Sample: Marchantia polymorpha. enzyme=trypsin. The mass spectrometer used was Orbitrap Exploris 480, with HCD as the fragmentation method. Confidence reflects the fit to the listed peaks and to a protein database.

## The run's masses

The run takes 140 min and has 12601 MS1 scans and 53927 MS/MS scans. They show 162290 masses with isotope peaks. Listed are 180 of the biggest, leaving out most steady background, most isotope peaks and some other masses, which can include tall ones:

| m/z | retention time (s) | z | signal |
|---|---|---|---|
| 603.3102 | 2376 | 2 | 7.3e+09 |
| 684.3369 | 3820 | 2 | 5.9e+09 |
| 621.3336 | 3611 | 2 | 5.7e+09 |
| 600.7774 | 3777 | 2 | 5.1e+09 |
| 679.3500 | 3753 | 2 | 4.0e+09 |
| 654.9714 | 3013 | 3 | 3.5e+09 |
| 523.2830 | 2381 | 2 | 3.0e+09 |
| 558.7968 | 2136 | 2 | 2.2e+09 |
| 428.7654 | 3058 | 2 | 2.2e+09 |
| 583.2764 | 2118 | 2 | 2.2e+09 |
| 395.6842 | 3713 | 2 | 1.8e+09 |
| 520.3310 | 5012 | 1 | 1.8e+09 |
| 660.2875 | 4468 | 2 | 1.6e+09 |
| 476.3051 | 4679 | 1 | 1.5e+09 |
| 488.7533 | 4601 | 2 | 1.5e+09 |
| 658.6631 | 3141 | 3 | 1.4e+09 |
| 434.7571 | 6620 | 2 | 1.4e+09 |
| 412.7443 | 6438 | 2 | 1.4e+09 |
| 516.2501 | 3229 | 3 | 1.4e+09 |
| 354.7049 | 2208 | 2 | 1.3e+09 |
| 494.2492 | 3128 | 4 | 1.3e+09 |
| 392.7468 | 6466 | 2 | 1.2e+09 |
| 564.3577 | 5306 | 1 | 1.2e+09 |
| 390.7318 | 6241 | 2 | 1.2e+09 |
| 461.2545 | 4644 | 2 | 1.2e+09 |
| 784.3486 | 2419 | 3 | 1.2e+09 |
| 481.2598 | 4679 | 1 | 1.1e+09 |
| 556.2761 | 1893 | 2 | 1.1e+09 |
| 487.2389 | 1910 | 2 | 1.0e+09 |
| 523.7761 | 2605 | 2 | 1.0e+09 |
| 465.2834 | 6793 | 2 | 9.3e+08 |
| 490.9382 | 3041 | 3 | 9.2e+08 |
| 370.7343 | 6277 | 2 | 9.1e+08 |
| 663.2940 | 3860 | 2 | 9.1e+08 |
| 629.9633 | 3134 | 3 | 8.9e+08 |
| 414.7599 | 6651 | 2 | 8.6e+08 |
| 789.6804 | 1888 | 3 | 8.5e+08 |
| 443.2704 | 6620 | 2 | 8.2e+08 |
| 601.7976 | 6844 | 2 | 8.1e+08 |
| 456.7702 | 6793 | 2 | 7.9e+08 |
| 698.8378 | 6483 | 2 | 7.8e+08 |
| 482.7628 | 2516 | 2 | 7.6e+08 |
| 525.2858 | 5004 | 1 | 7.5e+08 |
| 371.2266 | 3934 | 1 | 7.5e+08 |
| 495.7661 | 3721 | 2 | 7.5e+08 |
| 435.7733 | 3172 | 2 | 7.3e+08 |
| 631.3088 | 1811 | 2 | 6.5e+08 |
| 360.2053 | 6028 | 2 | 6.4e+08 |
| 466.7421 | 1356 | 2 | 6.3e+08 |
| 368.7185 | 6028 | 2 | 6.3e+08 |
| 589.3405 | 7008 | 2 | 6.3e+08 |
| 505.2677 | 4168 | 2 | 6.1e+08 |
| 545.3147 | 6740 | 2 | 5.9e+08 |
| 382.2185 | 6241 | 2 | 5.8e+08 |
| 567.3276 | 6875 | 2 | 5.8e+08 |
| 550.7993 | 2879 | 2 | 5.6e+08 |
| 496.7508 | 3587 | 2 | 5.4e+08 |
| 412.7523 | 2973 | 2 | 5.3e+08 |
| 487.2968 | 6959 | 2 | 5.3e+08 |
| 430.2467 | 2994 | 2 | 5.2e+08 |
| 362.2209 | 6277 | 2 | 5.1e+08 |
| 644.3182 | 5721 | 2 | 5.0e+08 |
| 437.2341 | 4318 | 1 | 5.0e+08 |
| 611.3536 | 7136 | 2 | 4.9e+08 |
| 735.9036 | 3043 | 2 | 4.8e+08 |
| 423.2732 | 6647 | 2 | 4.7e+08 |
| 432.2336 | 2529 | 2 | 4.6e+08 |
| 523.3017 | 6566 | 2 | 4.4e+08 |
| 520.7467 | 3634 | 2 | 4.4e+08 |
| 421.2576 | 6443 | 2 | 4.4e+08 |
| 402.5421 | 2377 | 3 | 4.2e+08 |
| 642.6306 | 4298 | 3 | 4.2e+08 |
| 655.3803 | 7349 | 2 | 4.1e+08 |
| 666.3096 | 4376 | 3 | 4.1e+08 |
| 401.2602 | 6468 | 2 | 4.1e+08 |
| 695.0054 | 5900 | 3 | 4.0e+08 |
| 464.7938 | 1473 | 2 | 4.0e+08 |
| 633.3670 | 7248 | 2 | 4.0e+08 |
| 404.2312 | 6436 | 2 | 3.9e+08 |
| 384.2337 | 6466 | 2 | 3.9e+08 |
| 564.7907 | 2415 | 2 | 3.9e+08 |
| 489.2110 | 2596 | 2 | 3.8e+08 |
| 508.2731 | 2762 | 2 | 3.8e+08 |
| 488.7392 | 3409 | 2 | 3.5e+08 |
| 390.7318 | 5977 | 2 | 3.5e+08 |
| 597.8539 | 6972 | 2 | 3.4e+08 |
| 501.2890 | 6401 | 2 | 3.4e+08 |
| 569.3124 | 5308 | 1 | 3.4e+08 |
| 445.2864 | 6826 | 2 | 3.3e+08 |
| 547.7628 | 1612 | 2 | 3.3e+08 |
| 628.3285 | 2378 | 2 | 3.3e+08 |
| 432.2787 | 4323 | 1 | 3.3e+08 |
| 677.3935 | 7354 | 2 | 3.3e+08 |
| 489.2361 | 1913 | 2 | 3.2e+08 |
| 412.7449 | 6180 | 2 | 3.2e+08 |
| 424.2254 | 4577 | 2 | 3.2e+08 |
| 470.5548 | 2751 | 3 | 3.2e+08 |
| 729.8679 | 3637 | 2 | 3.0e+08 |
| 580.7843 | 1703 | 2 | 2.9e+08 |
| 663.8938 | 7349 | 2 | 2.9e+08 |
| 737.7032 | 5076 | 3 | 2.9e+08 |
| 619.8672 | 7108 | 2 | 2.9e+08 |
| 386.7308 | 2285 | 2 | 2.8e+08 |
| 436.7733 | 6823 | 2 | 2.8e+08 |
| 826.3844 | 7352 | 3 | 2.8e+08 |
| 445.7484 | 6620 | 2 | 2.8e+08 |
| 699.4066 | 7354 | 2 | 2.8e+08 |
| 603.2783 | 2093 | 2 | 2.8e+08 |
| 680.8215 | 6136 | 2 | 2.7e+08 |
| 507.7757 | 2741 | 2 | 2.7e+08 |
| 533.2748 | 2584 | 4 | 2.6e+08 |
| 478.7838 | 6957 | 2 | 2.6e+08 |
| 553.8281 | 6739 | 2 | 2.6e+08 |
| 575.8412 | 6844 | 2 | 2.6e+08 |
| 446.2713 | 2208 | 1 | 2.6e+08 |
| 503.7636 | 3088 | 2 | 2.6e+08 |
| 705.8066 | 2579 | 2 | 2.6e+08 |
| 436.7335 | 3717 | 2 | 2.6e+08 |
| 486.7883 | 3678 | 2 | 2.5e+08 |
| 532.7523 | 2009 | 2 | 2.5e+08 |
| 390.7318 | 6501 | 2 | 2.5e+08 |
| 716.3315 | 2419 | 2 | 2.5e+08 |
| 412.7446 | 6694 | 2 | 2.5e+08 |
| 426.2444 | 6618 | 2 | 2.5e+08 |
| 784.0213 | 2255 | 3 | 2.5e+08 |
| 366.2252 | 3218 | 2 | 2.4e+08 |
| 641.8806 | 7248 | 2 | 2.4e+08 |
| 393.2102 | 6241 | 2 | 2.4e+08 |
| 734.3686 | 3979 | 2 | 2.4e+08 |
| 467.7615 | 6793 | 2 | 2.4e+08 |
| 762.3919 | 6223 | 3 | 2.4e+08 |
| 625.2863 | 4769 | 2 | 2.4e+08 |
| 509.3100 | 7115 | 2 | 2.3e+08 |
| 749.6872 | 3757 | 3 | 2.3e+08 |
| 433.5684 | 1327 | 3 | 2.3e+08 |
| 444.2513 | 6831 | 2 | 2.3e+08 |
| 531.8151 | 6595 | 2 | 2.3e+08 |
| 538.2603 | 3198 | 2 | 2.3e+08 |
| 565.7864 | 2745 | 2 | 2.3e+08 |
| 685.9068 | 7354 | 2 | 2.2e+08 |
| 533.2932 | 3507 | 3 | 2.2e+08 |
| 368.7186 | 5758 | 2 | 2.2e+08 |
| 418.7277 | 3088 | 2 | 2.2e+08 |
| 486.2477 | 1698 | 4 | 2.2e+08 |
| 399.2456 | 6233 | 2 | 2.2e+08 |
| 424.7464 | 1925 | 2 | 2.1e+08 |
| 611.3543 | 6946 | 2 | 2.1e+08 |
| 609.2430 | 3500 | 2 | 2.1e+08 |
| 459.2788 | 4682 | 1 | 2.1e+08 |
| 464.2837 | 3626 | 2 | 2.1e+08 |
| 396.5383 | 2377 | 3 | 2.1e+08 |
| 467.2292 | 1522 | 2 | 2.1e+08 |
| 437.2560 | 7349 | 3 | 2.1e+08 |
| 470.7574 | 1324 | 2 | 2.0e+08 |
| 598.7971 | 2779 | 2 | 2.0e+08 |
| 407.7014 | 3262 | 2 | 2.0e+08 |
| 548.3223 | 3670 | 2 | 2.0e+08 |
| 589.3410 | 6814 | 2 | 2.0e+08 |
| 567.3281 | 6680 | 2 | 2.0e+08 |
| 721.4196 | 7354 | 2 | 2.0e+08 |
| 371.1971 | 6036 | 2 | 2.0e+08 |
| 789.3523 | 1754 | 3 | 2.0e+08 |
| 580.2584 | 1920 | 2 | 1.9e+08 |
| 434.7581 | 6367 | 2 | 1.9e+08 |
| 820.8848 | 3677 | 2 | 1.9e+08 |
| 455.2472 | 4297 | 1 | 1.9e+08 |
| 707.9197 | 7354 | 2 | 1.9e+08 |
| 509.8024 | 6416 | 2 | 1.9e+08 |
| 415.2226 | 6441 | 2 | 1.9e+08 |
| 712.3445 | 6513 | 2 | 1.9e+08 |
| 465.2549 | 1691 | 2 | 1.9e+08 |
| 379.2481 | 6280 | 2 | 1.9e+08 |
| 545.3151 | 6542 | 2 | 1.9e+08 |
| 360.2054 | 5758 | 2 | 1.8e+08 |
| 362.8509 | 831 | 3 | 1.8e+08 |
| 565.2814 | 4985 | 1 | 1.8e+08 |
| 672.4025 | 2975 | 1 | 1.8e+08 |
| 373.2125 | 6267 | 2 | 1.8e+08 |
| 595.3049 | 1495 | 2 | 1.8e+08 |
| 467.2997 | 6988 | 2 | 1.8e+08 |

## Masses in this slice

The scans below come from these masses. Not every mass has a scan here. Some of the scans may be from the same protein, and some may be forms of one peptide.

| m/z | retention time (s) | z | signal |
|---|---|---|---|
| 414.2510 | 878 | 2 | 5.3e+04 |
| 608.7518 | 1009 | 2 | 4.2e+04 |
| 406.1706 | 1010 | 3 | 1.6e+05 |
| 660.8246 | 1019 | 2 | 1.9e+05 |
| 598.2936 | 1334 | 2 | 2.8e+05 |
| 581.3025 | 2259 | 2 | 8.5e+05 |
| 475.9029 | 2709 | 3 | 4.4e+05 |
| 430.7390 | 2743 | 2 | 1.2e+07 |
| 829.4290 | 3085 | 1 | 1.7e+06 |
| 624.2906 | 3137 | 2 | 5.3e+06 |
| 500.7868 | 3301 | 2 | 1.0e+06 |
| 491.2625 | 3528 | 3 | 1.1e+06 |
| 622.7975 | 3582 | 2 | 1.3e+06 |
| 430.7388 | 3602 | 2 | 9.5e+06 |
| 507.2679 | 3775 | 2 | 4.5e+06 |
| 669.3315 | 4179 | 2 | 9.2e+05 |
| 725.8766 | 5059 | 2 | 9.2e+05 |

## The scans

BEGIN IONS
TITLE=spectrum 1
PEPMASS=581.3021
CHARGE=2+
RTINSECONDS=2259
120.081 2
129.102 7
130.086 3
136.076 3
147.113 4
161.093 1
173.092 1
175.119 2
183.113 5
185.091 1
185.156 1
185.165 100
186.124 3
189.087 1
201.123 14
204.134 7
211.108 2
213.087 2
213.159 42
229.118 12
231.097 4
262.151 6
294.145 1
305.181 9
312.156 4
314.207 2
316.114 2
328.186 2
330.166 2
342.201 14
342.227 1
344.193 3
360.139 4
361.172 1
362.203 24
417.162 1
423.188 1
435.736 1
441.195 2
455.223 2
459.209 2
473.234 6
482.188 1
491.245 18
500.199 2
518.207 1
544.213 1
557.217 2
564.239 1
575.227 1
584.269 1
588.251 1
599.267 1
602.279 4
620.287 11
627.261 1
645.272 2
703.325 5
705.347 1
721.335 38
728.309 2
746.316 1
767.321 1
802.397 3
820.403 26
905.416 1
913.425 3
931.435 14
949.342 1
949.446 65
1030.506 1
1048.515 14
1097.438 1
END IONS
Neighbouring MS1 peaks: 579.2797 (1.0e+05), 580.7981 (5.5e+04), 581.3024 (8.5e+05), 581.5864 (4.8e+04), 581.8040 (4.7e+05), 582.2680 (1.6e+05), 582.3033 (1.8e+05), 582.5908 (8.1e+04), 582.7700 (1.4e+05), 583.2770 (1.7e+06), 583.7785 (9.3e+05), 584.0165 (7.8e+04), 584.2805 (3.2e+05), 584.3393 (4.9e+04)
Proposed peptide: IVEVTEEGTGK - firm
From: Nucleolar 27S pre-rRNA processing Urb2/Npa2 C-terminal domain-containing protein (Mp_3g19910, A0AAF6B2Q7)
Marked peaks: {"147.11": "y1", "204.13": "y2", "305.18": "y3", "362.20": "y4", "491.25": "y5", "620.29": "y6", "721.34": "y7", "361.17": "y7++", "820.40": "y8", "949.45": "y9", "1048.52": "y10", "213.16": "b2", "342.20": "b3", "129.10": "y1-H2O", "130.09": "y1-NH3", "186.12": "y2-H2O", "344.19": "y4-H2O", "473.23": "y5-H2O", "602.28": "y6-H2O", "703.33": "y7-H2O", "802.40": "y8-H2O", "931.44": "y9-H2O", "1030.51": "y10-H2O", "185.17": "a2", "314.21": "a3", "183.11": "int. VT-H2O", "201.12": "int. VT", "211.11": "int. VE-H2O", "213.09": "int. TE-H2O", "229.12": "int. VE", "231.10": "int. TE", "312.16": "int. EVT-H2O", "316.11": "int. EEG", "328.19": "int. VEV", "330.17": "int. EVT", "360.14": "int. TEE", "417.16": "int. TEEG", "459.21": "int. EVTE"}

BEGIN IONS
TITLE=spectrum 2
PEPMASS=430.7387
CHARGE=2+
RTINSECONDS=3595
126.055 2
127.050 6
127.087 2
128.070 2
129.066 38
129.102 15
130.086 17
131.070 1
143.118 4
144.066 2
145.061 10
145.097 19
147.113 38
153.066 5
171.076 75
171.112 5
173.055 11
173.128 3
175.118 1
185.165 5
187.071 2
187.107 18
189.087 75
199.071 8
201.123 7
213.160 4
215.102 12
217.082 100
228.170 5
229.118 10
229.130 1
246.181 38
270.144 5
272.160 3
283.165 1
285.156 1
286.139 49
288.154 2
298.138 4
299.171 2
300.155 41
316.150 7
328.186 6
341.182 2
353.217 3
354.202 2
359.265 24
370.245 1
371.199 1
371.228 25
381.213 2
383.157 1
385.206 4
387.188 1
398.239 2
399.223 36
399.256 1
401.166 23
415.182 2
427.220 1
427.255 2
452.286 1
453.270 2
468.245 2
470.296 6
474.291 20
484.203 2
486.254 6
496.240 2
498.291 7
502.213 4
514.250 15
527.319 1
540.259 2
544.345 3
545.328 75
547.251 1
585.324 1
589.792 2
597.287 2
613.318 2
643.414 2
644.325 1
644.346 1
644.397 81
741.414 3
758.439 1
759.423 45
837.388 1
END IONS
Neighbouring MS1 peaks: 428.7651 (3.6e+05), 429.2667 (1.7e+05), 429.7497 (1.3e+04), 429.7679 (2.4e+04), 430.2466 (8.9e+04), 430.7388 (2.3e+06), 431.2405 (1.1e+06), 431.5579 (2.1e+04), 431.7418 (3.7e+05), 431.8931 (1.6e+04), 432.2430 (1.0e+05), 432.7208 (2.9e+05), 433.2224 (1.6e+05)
Proposed peptide: no reliable match

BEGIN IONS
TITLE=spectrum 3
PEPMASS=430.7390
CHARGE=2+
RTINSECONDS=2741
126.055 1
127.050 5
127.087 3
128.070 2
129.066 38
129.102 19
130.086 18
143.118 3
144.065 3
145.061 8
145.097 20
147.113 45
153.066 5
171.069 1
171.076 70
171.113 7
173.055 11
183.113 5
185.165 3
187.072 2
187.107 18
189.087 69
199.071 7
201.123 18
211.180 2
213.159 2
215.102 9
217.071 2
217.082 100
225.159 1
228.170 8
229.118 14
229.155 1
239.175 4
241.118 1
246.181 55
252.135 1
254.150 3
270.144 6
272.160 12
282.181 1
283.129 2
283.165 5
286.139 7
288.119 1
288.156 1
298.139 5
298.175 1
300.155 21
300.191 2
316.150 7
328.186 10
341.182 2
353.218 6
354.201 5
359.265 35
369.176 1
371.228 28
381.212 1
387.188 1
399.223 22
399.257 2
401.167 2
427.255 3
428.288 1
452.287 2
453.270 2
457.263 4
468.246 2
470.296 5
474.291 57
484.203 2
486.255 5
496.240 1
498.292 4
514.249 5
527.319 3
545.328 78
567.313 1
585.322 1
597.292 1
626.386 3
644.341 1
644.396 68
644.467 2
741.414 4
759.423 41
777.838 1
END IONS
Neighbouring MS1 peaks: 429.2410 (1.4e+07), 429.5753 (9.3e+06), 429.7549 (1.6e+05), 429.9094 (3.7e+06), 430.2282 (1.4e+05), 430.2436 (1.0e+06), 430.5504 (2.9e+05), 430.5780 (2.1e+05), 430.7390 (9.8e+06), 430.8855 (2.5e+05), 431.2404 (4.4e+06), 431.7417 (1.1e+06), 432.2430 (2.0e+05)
Proposed peptide: unassigned

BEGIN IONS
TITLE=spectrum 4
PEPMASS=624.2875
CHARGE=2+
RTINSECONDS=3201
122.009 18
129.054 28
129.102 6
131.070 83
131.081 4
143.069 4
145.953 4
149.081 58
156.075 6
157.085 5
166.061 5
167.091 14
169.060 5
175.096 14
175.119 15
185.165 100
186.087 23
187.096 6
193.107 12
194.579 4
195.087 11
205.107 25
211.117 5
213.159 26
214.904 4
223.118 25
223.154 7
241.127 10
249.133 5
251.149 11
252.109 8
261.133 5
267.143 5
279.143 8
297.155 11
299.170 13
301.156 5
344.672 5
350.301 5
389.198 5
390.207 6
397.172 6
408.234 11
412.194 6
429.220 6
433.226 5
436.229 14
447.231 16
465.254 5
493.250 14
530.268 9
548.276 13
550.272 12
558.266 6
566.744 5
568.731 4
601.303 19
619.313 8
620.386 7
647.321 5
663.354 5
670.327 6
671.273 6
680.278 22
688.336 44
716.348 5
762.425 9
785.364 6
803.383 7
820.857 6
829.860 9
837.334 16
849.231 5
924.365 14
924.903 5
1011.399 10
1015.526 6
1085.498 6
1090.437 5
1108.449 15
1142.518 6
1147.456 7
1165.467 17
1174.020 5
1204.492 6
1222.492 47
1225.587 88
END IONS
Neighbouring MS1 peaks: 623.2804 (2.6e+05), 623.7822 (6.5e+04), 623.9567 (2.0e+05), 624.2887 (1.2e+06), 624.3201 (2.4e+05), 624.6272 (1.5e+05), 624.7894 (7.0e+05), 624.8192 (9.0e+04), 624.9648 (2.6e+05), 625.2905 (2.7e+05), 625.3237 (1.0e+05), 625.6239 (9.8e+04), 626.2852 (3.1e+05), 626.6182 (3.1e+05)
Proposed peptide: none found

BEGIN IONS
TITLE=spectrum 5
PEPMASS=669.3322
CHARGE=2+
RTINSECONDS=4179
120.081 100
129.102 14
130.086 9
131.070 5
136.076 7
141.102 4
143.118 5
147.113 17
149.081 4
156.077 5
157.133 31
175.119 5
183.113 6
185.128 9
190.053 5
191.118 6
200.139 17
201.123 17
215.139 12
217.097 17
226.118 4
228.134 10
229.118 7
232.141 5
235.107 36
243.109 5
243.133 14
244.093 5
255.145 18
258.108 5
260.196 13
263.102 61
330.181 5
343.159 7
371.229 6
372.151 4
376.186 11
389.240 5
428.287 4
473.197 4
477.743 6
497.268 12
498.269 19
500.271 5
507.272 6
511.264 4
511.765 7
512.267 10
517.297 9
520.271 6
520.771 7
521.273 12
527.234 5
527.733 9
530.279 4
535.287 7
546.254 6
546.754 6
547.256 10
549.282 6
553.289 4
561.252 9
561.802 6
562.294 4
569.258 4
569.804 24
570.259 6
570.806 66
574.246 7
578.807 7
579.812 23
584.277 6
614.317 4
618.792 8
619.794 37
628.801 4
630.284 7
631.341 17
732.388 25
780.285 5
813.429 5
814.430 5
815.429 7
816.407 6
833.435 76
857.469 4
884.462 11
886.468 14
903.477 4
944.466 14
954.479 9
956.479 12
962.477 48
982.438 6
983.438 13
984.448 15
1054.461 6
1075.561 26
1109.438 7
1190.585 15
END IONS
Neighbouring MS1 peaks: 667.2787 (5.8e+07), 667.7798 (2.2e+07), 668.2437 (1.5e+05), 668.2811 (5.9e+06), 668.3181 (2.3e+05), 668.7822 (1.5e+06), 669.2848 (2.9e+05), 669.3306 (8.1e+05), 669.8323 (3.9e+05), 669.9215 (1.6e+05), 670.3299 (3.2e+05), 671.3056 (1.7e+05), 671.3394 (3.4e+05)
Proposed peptide: FDLETTNQELK - firm
From: 40S ribosomal protein S7 (AXG93_1175s1600, A0A176VMJ0)
Marked peaks: {"147.11": "y1", "260.20": "y2", "389.24": "y3", "517.30": "y4", "631.34": "y5", "732.39": "y6", "833.44": "y7", "962.48": "y8", "1075.56": "y9", "1190.59": "y10", "263.10": "b2", "376.19": "b3", "129.10": "y1-H2O", "130.09": "y1-NH3", "371.23": "y3-H2O", "500.27": "y4-NH3", "614.32": "y5-NH3", "815.43": "y7-H2O", "816.41": "y7-NH3", "944.47": "y8-H2O", "235.11": "a2", "201.12": "int. DL-CO", "215.14": "int. LE-CO", "229.12": "int. DL", "243.11": "int. NQ", "243.13": "int. LE", "258.11": "int. QE", "372.15": "int. NQE", "473.20": "int. TNQE", "120.08": "imm F"}

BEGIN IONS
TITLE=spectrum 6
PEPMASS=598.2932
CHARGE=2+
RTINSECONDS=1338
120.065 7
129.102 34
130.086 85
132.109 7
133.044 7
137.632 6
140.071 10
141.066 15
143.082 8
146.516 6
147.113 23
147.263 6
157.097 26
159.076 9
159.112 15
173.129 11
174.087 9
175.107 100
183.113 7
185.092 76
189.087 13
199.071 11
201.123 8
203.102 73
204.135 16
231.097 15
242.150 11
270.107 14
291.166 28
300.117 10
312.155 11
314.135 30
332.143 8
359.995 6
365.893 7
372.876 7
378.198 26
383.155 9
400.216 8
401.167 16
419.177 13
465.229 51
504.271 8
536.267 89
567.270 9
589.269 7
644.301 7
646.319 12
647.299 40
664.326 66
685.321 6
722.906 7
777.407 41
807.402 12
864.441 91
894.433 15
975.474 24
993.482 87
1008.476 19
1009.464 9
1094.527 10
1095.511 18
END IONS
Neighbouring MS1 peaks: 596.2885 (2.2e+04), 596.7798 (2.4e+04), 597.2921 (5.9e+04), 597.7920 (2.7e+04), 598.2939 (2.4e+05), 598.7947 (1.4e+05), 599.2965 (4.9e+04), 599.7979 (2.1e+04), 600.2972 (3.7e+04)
Proposed peptide: TTESLQASSSGK - firm
From: WIBG Mago-binding domain-containing protein (AXG93_1864s1260, A0A176WPH3)
Marked peaks: {"147.11": "y1", "204.14": "y2", "291.17": "y3", "378.20": "y4", "465.23": "y5", "536.27": "y6", "664.33": "y7", "777.41": "y8", "864.44": "y9", "993.48": "y10", "1094.53": "y11", "203.10": "b2", "332.14": "b3", "419.18": "b4", "129.10": "y1-H2O", "130.09": "y1-NH3", "646.32": "y7-H2O", "647.30": "y7-NH3", "975.47": "y10-H2O", "185.09": "b2-H2O", "314.14": "b3-H2O", "401.17": "b4-H2O", "175.11": "a2", "141.07": "int. AS-H2O", "159.08": "int. AS", "173.13": "int. SL-CO", "183.11": "int. SL-H2O", "201.12": "int. SL", "231.10": "int. TE", "242.15": "int. LQ", "400.22": "int. SLQA"}

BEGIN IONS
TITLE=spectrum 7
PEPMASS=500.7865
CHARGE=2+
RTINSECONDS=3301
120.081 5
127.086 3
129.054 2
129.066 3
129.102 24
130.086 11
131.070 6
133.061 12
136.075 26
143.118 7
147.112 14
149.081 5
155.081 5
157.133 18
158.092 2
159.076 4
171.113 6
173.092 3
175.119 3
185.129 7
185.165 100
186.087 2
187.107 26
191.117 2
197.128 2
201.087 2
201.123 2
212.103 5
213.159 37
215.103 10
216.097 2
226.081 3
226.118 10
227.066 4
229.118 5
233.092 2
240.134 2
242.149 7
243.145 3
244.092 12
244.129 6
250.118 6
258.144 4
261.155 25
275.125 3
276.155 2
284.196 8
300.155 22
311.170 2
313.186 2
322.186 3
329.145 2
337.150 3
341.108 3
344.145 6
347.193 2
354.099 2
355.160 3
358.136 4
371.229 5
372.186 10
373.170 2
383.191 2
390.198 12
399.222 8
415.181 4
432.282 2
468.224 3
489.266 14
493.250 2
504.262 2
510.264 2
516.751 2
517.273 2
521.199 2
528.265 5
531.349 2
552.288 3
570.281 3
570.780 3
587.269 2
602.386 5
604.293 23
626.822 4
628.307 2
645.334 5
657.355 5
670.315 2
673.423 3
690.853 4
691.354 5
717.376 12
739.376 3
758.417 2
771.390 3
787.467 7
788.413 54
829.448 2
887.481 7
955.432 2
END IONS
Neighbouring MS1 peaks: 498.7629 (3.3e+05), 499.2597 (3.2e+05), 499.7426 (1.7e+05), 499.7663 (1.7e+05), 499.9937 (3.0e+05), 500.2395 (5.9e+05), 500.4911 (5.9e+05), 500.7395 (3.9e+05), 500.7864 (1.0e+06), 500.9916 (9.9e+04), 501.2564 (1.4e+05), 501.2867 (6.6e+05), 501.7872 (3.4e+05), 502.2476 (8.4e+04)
Proposed peptide: LVAIDVENK - firm
From: Bet v I/Major latex protein domain-containing protein (AXG93_1847s1210, A0A176VFM2)
Marked peaks: {"147.11": "y1", "261.16": "y2", "390.20": "y3", "489.27": "y4", "604.29": "y5", "717.38": "y6", "788.41": "y7", "887.48": "y8", "213.16": "b2", "284.20": "b3", "129.10": "y1-H2O", "130.09": "y1-NH3", "243.15": "y2-H2O", "244.13": "y2-NH3", "372.19": "y3-H2O", "373.17": "y3-NH3", "587.27": "y5-NH3", "771.39": "y7-NH3", "185.17": "a2", "143.12": "int. VA-CO", "157.13": "int. AI-CO", "171.11": "int. VA", "185.13": "int. AI", "201.12": "int. ID-CO", "216.10": "int. EN-CO", "226.08": "int. EN-H2O", "229.12": "int. ID", "244.09": "int. EN", "300.16": "int. AID", "344.15": "int. DVE", "399.22": "int. VAID"}
Looks chimeric with: DVNAAVATIK (2+, m/z 501.28): b2 215.10, b3 329.15, y4 432.28, y5 531.35, y6 602.39, y7 673.42, y8 787.47

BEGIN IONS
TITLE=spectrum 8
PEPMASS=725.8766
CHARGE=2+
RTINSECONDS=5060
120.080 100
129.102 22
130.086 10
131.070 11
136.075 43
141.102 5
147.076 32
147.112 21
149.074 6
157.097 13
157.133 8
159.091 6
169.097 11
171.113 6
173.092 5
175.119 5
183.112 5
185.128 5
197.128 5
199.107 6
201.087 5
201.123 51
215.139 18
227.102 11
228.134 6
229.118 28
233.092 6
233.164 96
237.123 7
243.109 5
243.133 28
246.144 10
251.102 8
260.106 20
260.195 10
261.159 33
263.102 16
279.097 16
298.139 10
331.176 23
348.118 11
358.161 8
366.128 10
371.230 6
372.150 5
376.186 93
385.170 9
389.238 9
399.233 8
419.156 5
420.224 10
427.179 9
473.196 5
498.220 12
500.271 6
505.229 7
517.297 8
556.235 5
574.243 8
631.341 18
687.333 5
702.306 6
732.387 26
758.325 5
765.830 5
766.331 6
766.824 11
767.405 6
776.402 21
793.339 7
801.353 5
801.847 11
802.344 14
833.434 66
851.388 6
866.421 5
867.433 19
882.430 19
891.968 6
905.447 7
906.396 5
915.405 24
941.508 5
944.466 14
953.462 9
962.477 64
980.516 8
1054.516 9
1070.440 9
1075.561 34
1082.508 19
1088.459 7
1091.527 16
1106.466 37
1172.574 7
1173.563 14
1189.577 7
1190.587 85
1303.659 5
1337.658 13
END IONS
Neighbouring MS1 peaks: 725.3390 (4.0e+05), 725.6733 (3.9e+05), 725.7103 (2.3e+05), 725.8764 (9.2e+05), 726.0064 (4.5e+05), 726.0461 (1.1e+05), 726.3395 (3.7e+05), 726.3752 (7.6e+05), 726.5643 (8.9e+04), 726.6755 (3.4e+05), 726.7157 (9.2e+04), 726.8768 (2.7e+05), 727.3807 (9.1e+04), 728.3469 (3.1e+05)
Relative to scan 5, this peptide measures about 113.09 Da heavier. Recurring here: that scan's y3, y4, y5, y6, y7, y8, y9 and y10. Shifted by that mass: that scan's b2 to 376.19 (b3 here).
Proposed peptide: LFDLETTNQELK - firm
From: 40S ribosomal protein S7 (AXG93_1175s1600, A0A176VMJ0)
Marked peaks: {"147.11": "y1", "260.20": "y2", "389.24": "y3", "517.30": "y4", "631.34": "y5", "732.39": "y6", "833.43": "y7", "962.48": "y8", "1075.56": "y9", "1190.59": "y10", "1337.66": "y11", "261.16": "b2", "376.19": "b3", "129.10": "y1-H2O", "130.09": "y1-NH3", "371.23": "y3-H2O", "500.27": "y4-NH3", "944.47": "y8-H2O", "1172.57": "y10-H2O", "233.16": "a2", "201.12": "int. DL-CO", "215.14": "int. LE-CO", "229.12": "int. DL", "243.11": "int. NQ", "243.13": "int. LE", "263.10": "int. FD", "358.16": "int. DLE", "372.15": "int. NQE", "473.20": "int. TNQE", "505.23": "int. FDLE", "120.08": "imm F"}

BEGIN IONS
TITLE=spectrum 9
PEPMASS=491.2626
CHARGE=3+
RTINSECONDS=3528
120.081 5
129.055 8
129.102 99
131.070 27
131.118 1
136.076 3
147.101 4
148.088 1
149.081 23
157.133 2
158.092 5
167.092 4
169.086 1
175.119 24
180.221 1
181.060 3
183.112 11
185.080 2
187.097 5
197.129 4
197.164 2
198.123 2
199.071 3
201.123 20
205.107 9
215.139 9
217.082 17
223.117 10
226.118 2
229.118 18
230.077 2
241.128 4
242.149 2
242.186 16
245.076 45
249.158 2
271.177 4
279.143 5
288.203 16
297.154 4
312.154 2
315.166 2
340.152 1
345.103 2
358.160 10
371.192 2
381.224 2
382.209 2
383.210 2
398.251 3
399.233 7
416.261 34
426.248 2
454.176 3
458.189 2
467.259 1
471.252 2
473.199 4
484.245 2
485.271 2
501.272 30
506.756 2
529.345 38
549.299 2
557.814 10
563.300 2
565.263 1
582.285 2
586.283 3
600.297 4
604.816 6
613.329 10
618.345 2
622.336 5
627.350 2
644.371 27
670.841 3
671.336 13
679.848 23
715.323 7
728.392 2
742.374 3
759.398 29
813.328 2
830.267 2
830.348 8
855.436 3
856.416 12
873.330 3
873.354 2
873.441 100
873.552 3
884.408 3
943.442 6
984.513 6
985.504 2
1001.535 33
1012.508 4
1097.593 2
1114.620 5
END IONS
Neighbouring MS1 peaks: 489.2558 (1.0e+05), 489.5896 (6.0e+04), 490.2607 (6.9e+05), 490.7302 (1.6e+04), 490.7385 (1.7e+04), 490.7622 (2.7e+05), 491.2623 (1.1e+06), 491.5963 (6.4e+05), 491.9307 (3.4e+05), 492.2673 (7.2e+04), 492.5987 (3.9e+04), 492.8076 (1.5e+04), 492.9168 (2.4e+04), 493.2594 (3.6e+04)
Proposed peptide: unassigned

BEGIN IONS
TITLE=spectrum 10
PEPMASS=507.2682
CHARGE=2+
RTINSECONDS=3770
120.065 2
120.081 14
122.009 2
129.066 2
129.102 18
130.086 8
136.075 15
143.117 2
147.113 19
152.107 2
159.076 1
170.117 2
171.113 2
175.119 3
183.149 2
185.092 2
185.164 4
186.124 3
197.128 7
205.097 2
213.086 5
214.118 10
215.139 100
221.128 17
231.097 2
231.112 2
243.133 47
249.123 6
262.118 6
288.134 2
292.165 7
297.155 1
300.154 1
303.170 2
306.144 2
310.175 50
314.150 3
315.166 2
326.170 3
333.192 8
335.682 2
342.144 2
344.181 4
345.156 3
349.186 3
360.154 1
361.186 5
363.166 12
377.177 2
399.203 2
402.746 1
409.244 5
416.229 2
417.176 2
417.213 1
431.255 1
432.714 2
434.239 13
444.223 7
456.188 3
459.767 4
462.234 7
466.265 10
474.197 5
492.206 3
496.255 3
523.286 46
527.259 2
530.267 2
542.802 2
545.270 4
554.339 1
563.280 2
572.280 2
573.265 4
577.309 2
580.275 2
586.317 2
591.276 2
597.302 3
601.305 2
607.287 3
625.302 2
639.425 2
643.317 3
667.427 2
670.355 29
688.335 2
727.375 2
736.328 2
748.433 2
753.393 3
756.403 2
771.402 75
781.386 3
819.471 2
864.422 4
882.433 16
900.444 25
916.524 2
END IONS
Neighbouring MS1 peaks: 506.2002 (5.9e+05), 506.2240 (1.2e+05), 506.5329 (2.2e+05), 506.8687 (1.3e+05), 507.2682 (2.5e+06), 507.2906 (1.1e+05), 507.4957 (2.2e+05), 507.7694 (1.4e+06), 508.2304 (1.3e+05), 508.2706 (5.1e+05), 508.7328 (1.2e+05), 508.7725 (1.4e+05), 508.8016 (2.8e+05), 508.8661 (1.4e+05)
Proposed peptide: LETFGGVYK - firm
From: 40S ribosomal protein S7 (AXG93_1175s1600, A0A176VMJ0)
Marked peaks: {"147.11": "y1", "310.18": "y2", "409.24": "y3", "466.27": "y4", "523.29": "y5", "670.36": "y6", "335.68": "y6++", "771.40": "y7", "900.44": "y8", "243.13": "b2", "344.18": "b3", "129.10": "y1-H2O", "130.09": "y1-NH3", "292.17": "y2-H2O", "753.39": "y7-H2O", "882.43": "y8-H2O", "326.17": "b3-H2O", "215.14": "a2", "205.10": "int. FG", "213.09": "int. ET-H2O", "214.12": "int. GGV", "221.13": "int. TF-CO", "231.10": "int. ET", "231.11": "int. TF-H2O", "249.12": "int. TF", "262.12": "int. FGG", "288.13": "int. TFG-H2O", "306.14": "int. TFG", "361.19": "int. FGGV", "363.17": "int. TFGG", "120.08": "imm F", "136.08": "imm Y"}

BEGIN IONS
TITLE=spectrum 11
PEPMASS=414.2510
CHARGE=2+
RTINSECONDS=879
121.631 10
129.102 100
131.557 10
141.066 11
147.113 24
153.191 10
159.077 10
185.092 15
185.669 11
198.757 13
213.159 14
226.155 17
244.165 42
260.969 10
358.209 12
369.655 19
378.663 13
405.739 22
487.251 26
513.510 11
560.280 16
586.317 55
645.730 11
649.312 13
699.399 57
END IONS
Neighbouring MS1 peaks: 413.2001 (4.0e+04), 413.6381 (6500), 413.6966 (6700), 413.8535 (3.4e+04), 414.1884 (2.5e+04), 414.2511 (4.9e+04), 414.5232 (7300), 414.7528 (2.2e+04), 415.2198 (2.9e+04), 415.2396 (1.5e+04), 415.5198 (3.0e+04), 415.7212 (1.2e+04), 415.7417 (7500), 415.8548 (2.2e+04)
Proposed peptide: KLVENPK - firm
From: Phosphoribosyl-AMP cyclohydrolase domain-containing protein (AXG93_2912s1360, A0A176WIX5)
Marked peaks: {"147.11": "y1", "244.17": "y2", "358.21": "y3", "487.25": "y4", "586.32": "y5", "699.40": "y6", "129.10": "y1-H2O", "226.16": "y2-H2O", "405.74": "p-NH3++", "213.16": "int. LV"}

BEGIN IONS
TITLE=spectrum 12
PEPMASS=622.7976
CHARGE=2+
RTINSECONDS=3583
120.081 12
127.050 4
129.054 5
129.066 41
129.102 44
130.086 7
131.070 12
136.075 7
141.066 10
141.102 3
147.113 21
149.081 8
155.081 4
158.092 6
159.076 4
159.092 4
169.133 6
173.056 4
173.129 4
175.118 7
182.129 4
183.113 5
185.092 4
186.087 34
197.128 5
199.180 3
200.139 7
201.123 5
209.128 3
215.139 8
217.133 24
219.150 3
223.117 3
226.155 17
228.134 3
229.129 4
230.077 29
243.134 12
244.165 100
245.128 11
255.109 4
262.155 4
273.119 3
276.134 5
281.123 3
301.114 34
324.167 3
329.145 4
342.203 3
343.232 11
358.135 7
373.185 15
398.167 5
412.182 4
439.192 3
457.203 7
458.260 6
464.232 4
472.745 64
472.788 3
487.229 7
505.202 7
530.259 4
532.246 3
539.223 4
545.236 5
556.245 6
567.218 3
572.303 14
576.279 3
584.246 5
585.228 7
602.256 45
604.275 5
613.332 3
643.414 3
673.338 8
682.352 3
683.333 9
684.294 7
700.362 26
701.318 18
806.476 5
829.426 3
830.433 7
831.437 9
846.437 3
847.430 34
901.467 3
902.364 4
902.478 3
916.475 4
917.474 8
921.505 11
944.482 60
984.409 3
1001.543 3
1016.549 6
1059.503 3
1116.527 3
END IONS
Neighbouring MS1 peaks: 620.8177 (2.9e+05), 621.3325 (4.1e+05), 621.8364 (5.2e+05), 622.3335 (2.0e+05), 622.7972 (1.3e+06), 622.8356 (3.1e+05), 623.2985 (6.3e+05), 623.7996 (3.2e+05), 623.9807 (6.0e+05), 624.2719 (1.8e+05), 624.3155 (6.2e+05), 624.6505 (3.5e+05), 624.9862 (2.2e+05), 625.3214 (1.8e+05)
Proposed peptide: AGGDPFQNDVPK - firm
From: Small-subunit processome Utp21 domain-containing protein (Mp_3g13780, A0AAF6B0I2)
Marked peaks: {"147.11": "y1", "244.17": "y2", "343.23": "y3", "458.26": "y4", "572.30": "y5", "700.36": "y6", "847.43": "y7", "944.48": "y8", "472.75": "y8++", "1059.50": "y9", "530.26": "y9++", "1116.53": "y10", "129.07": "b2", "186.09": "b3", "301.11": "b4", "398.17": "b5", "545.24": "b6", "902.36": "b9", "129.10": "y1-H2O", "130.09": "y1-NH3", "226.16": "y2-H2O", "682.35": "y6-H2O", "683.33": "y6-NH3", "829.43": "y7-H2O", "464.23": "y8-NH3++", "984.41": "b10-NH3", "158.09": "a3", "273.12": "a4", "169.13": "int. VP-CO", "173.06": "int. GD", "197.13": "int. VP", "217.13": "int. PF-CO", "230.08": "int. ND", "245.13": "int. PF", "276.13": "int. FQ", "329.15": "int. NDV", "358.14": "int. QND", "373.19": "int. PFQ", "457.20": "int. QNDV", "487.23": "int. PFQN", "505.20": "int. FQND", "602.26": "int. PFQND", "120.08": "imm F"}

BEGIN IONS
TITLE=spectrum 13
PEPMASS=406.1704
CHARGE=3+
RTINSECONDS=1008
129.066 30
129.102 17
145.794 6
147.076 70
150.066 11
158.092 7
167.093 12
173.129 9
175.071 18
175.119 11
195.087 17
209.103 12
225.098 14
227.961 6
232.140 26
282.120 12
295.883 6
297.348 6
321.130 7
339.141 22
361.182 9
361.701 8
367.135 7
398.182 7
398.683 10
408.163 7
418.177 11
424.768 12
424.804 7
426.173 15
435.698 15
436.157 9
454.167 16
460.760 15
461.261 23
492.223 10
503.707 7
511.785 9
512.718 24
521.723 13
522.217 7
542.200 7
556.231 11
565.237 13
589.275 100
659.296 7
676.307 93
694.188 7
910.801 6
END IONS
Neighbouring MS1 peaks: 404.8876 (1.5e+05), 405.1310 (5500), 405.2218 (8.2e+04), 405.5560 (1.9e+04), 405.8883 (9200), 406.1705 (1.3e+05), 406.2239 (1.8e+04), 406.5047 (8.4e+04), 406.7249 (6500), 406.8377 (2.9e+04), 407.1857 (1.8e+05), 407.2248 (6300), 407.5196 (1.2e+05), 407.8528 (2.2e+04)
Proposed peptide: SSGDGHSPMEGR - firm
From: 40S ribosomal protein S7 (AXG93_1175s1600, A0A176VMJ0)
Marked peaks: {"175.12": "y1", "232.14": "y2", "361.18": "y3", "492.22": "y4", "589.28": "y5", "676.31": "y6", "435.70": "y8++", "521.72": "y10++", "565.24": "y11++", "175.07": "b2", "158.09": "y1-NH3", "398.18": "y7-H2O++", "512.72": "y10-H2O++", "556.23": "y11-H2O++", "147.08": "a2", "167.09": "int. GH-CO", "195.09": "int. GH", "225.10": "int. HS", "282.12": "int. GHS", "367.14": "int. GDGH"}

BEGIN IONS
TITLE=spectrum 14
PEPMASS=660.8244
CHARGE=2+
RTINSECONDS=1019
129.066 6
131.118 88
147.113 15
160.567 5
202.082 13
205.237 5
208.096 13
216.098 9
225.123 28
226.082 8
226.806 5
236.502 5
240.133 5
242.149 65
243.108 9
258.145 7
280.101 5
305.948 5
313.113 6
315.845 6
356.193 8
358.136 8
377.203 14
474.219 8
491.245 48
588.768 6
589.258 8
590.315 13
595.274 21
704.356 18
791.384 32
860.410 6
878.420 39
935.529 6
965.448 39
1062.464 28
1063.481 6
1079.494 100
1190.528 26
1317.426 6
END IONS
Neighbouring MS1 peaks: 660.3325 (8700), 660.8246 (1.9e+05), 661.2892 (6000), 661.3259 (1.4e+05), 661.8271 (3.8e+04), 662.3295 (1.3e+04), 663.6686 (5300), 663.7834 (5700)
Proposed peptide: LQNSSSNVNTEK - firm
From: Nucleolar 27S pre-rRNA processing Urb2/Npa2 C-terminal domain-containing protein (Mp_3g19910, A0AAF6B2Q7)
Marked peaks: {"147.11": "y1", "377.20": "y3", "491.25": "y4", "590.32": "y5", "704.36": "y6", "791.38": "y7", "878.42": "y8", "965.45": "y9", "1079.49": "y10", "242.15": "b2", "356.19": "b3", "258.15": "y2-H2O", "474.22": "y4-NH3", "860.41": "y8-H2O", "1062.46": "y10-NH3", "1190.53": "y11-NH3", "595.27": "y11-H2O++", "225.12": "b2-NH3", "202.08": "int. NS", "216.10": "int. NT", "243.11": "int. QN"}

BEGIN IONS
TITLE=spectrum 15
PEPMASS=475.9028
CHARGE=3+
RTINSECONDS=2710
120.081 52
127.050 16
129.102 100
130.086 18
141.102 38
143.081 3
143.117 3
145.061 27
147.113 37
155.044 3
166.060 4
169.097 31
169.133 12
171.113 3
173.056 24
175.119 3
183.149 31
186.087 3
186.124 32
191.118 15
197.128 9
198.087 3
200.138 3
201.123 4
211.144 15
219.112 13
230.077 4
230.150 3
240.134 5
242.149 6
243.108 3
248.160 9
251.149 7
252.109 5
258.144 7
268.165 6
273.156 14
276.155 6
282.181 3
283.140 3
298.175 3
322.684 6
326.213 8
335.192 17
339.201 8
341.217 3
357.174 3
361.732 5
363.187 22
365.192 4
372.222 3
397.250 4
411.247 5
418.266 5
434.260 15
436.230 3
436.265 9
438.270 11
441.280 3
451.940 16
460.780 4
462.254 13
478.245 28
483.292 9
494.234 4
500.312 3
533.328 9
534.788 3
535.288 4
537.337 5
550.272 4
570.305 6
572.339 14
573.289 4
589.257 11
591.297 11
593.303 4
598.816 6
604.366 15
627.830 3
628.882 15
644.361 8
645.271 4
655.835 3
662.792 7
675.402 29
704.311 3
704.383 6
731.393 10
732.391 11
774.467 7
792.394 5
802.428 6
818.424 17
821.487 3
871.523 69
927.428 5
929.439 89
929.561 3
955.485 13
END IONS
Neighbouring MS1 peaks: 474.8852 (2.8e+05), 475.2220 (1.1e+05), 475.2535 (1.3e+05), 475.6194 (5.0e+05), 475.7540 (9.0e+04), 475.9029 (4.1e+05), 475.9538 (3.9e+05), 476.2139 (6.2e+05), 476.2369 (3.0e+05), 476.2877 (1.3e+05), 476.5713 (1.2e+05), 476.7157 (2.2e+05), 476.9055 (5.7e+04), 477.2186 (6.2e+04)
Proposed peptide: DGGGAIHNIEVSEK - firm
From: Nucleolar 27S pre-rRNA processing Urb2/Npa2 C-terminal domain-containing protein (Mp_3g19910, A0AAF6B2Q7)
Marked peaks: {"147.11": "y1", "276.16": "y2", "363.19": "y3", "462.25": "y4", "591.30": "y5", "704.38": "y6", "818.42": "y7", "955.49": "y8", "478.25": "y8++", "534.79": "y9++", "570.31": "y10++", "598.82": "y11++", "655.84": "y13++", "173.06": "b2", "230.08": "b3", "129.10": "y1-H2O", "130.09": "y1-NH3", "258.14": "y2-H2O", "573.29": "y5-H2O", "155.04": "b2-H2O", "704.31": "b8-H2O", "145.06": "a2", "186.09": "int. GGA", "242.15": "int. GAI", "243.11": "int. GGGA", "357.17": "int. NIE", "365.19": "int. IHN", "436.23": "int. AIHN", "494.23": "int. HNIE", "535.29": "y9++ M+1"}
Looks chimeric with: APLSGKPVAAVVSTK (3+, m/z 475.62): b2 169.10, y2 248.16, b3 282.18, y3 335.19, y4 434.26, y5 533.33, y6 604.37, y7 675.40, y8 774.47, b9 821.49, y9 871.52

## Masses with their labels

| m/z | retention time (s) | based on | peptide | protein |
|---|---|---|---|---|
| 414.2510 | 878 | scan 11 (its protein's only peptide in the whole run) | KLVENPK | Phosphoribosyl-AMP cyclohydrolase domain-containing protein (A0A176WIX5) (rests on one peptide) |
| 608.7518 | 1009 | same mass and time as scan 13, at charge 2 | SSGDGHSPMEGR | 40S ribosomal protein S7 (A0A176VMJ0) |
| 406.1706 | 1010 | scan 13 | SSGDGHSPMEGR | 40S ribosomal protein S7 (A0A176VMJ0) |
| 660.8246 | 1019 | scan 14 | LQNSSSNVNTEK | Nucleolar 27S pre-rRNA processing Urb2/Npa2 C-terminal domain-containing protein (A0AAF6B2Q7) |
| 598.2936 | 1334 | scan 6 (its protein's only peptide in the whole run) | TTESLQASSSGK | WIBG Mago-binding domain-containing protein (A0A176WPH3) (rests on one peptide) |
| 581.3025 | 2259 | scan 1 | IVEVTEEGTGK | Nucleolar 27S pre-rRNA processing Urb2/Npa2 C-terminal domain-containing protein (A0AAF6B2Q7) |
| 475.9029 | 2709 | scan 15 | DGGGAIHNIEVSEK | Nucleolar 27S pre-rRNA processing Urb2/Npa2 C-terminal domain-containing protein (A0AAF6B2Q7) |
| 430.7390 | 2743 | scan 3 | unknown | - |
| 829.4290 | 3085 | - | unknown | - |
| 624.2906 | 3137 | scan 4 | unknown | - |
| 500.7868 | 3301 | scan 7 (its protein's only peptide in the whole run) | LVAIDVENK | Bet v I/Major latex protein domain-containing protein (A0A176VFM2) (rests on one peptide) |
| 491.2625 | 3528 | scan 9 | unknown | - |
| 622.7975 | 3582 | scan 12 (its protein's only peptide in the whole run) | AGGDPFQNDVPK | Small-subunit processome Utp21 domain-containing protein (A0AAF6B0I2) (rests on one peptide) |
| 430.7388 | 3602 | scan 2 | unknown | - |
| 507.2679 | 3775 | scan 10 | LETFGGVYK | 40S ribosomal protein S7 (A0A176VMJ0) |
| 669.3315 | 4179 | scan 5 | FDLETTNQELK | 40S ribosomal protein S7 (A0A176VMJ0) |
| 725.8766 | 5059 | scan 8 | LFDLETTNQELK | 40S ribosomal protein S7 (A0A176VMJ0) |

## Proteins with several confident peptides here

- Scans 1, 14 and 15: 3 peptides of Nucleolar 27S pre-rRNA processing Urb2/Npa2 C-terminal domain-containing protein (Mp_3g19910, A0AAF6B2Q7). These scans cover residues 51-64 and 537-559 of its 2366 residues.
- Scans 5, 8, 10 and 13: 4 peptides of 40S ribosomal protein S7 (AXG93_1175s1600, A0A176VMJ0). These scans cover residues 141-152, 552-563 and 692-700 of its 720 residues.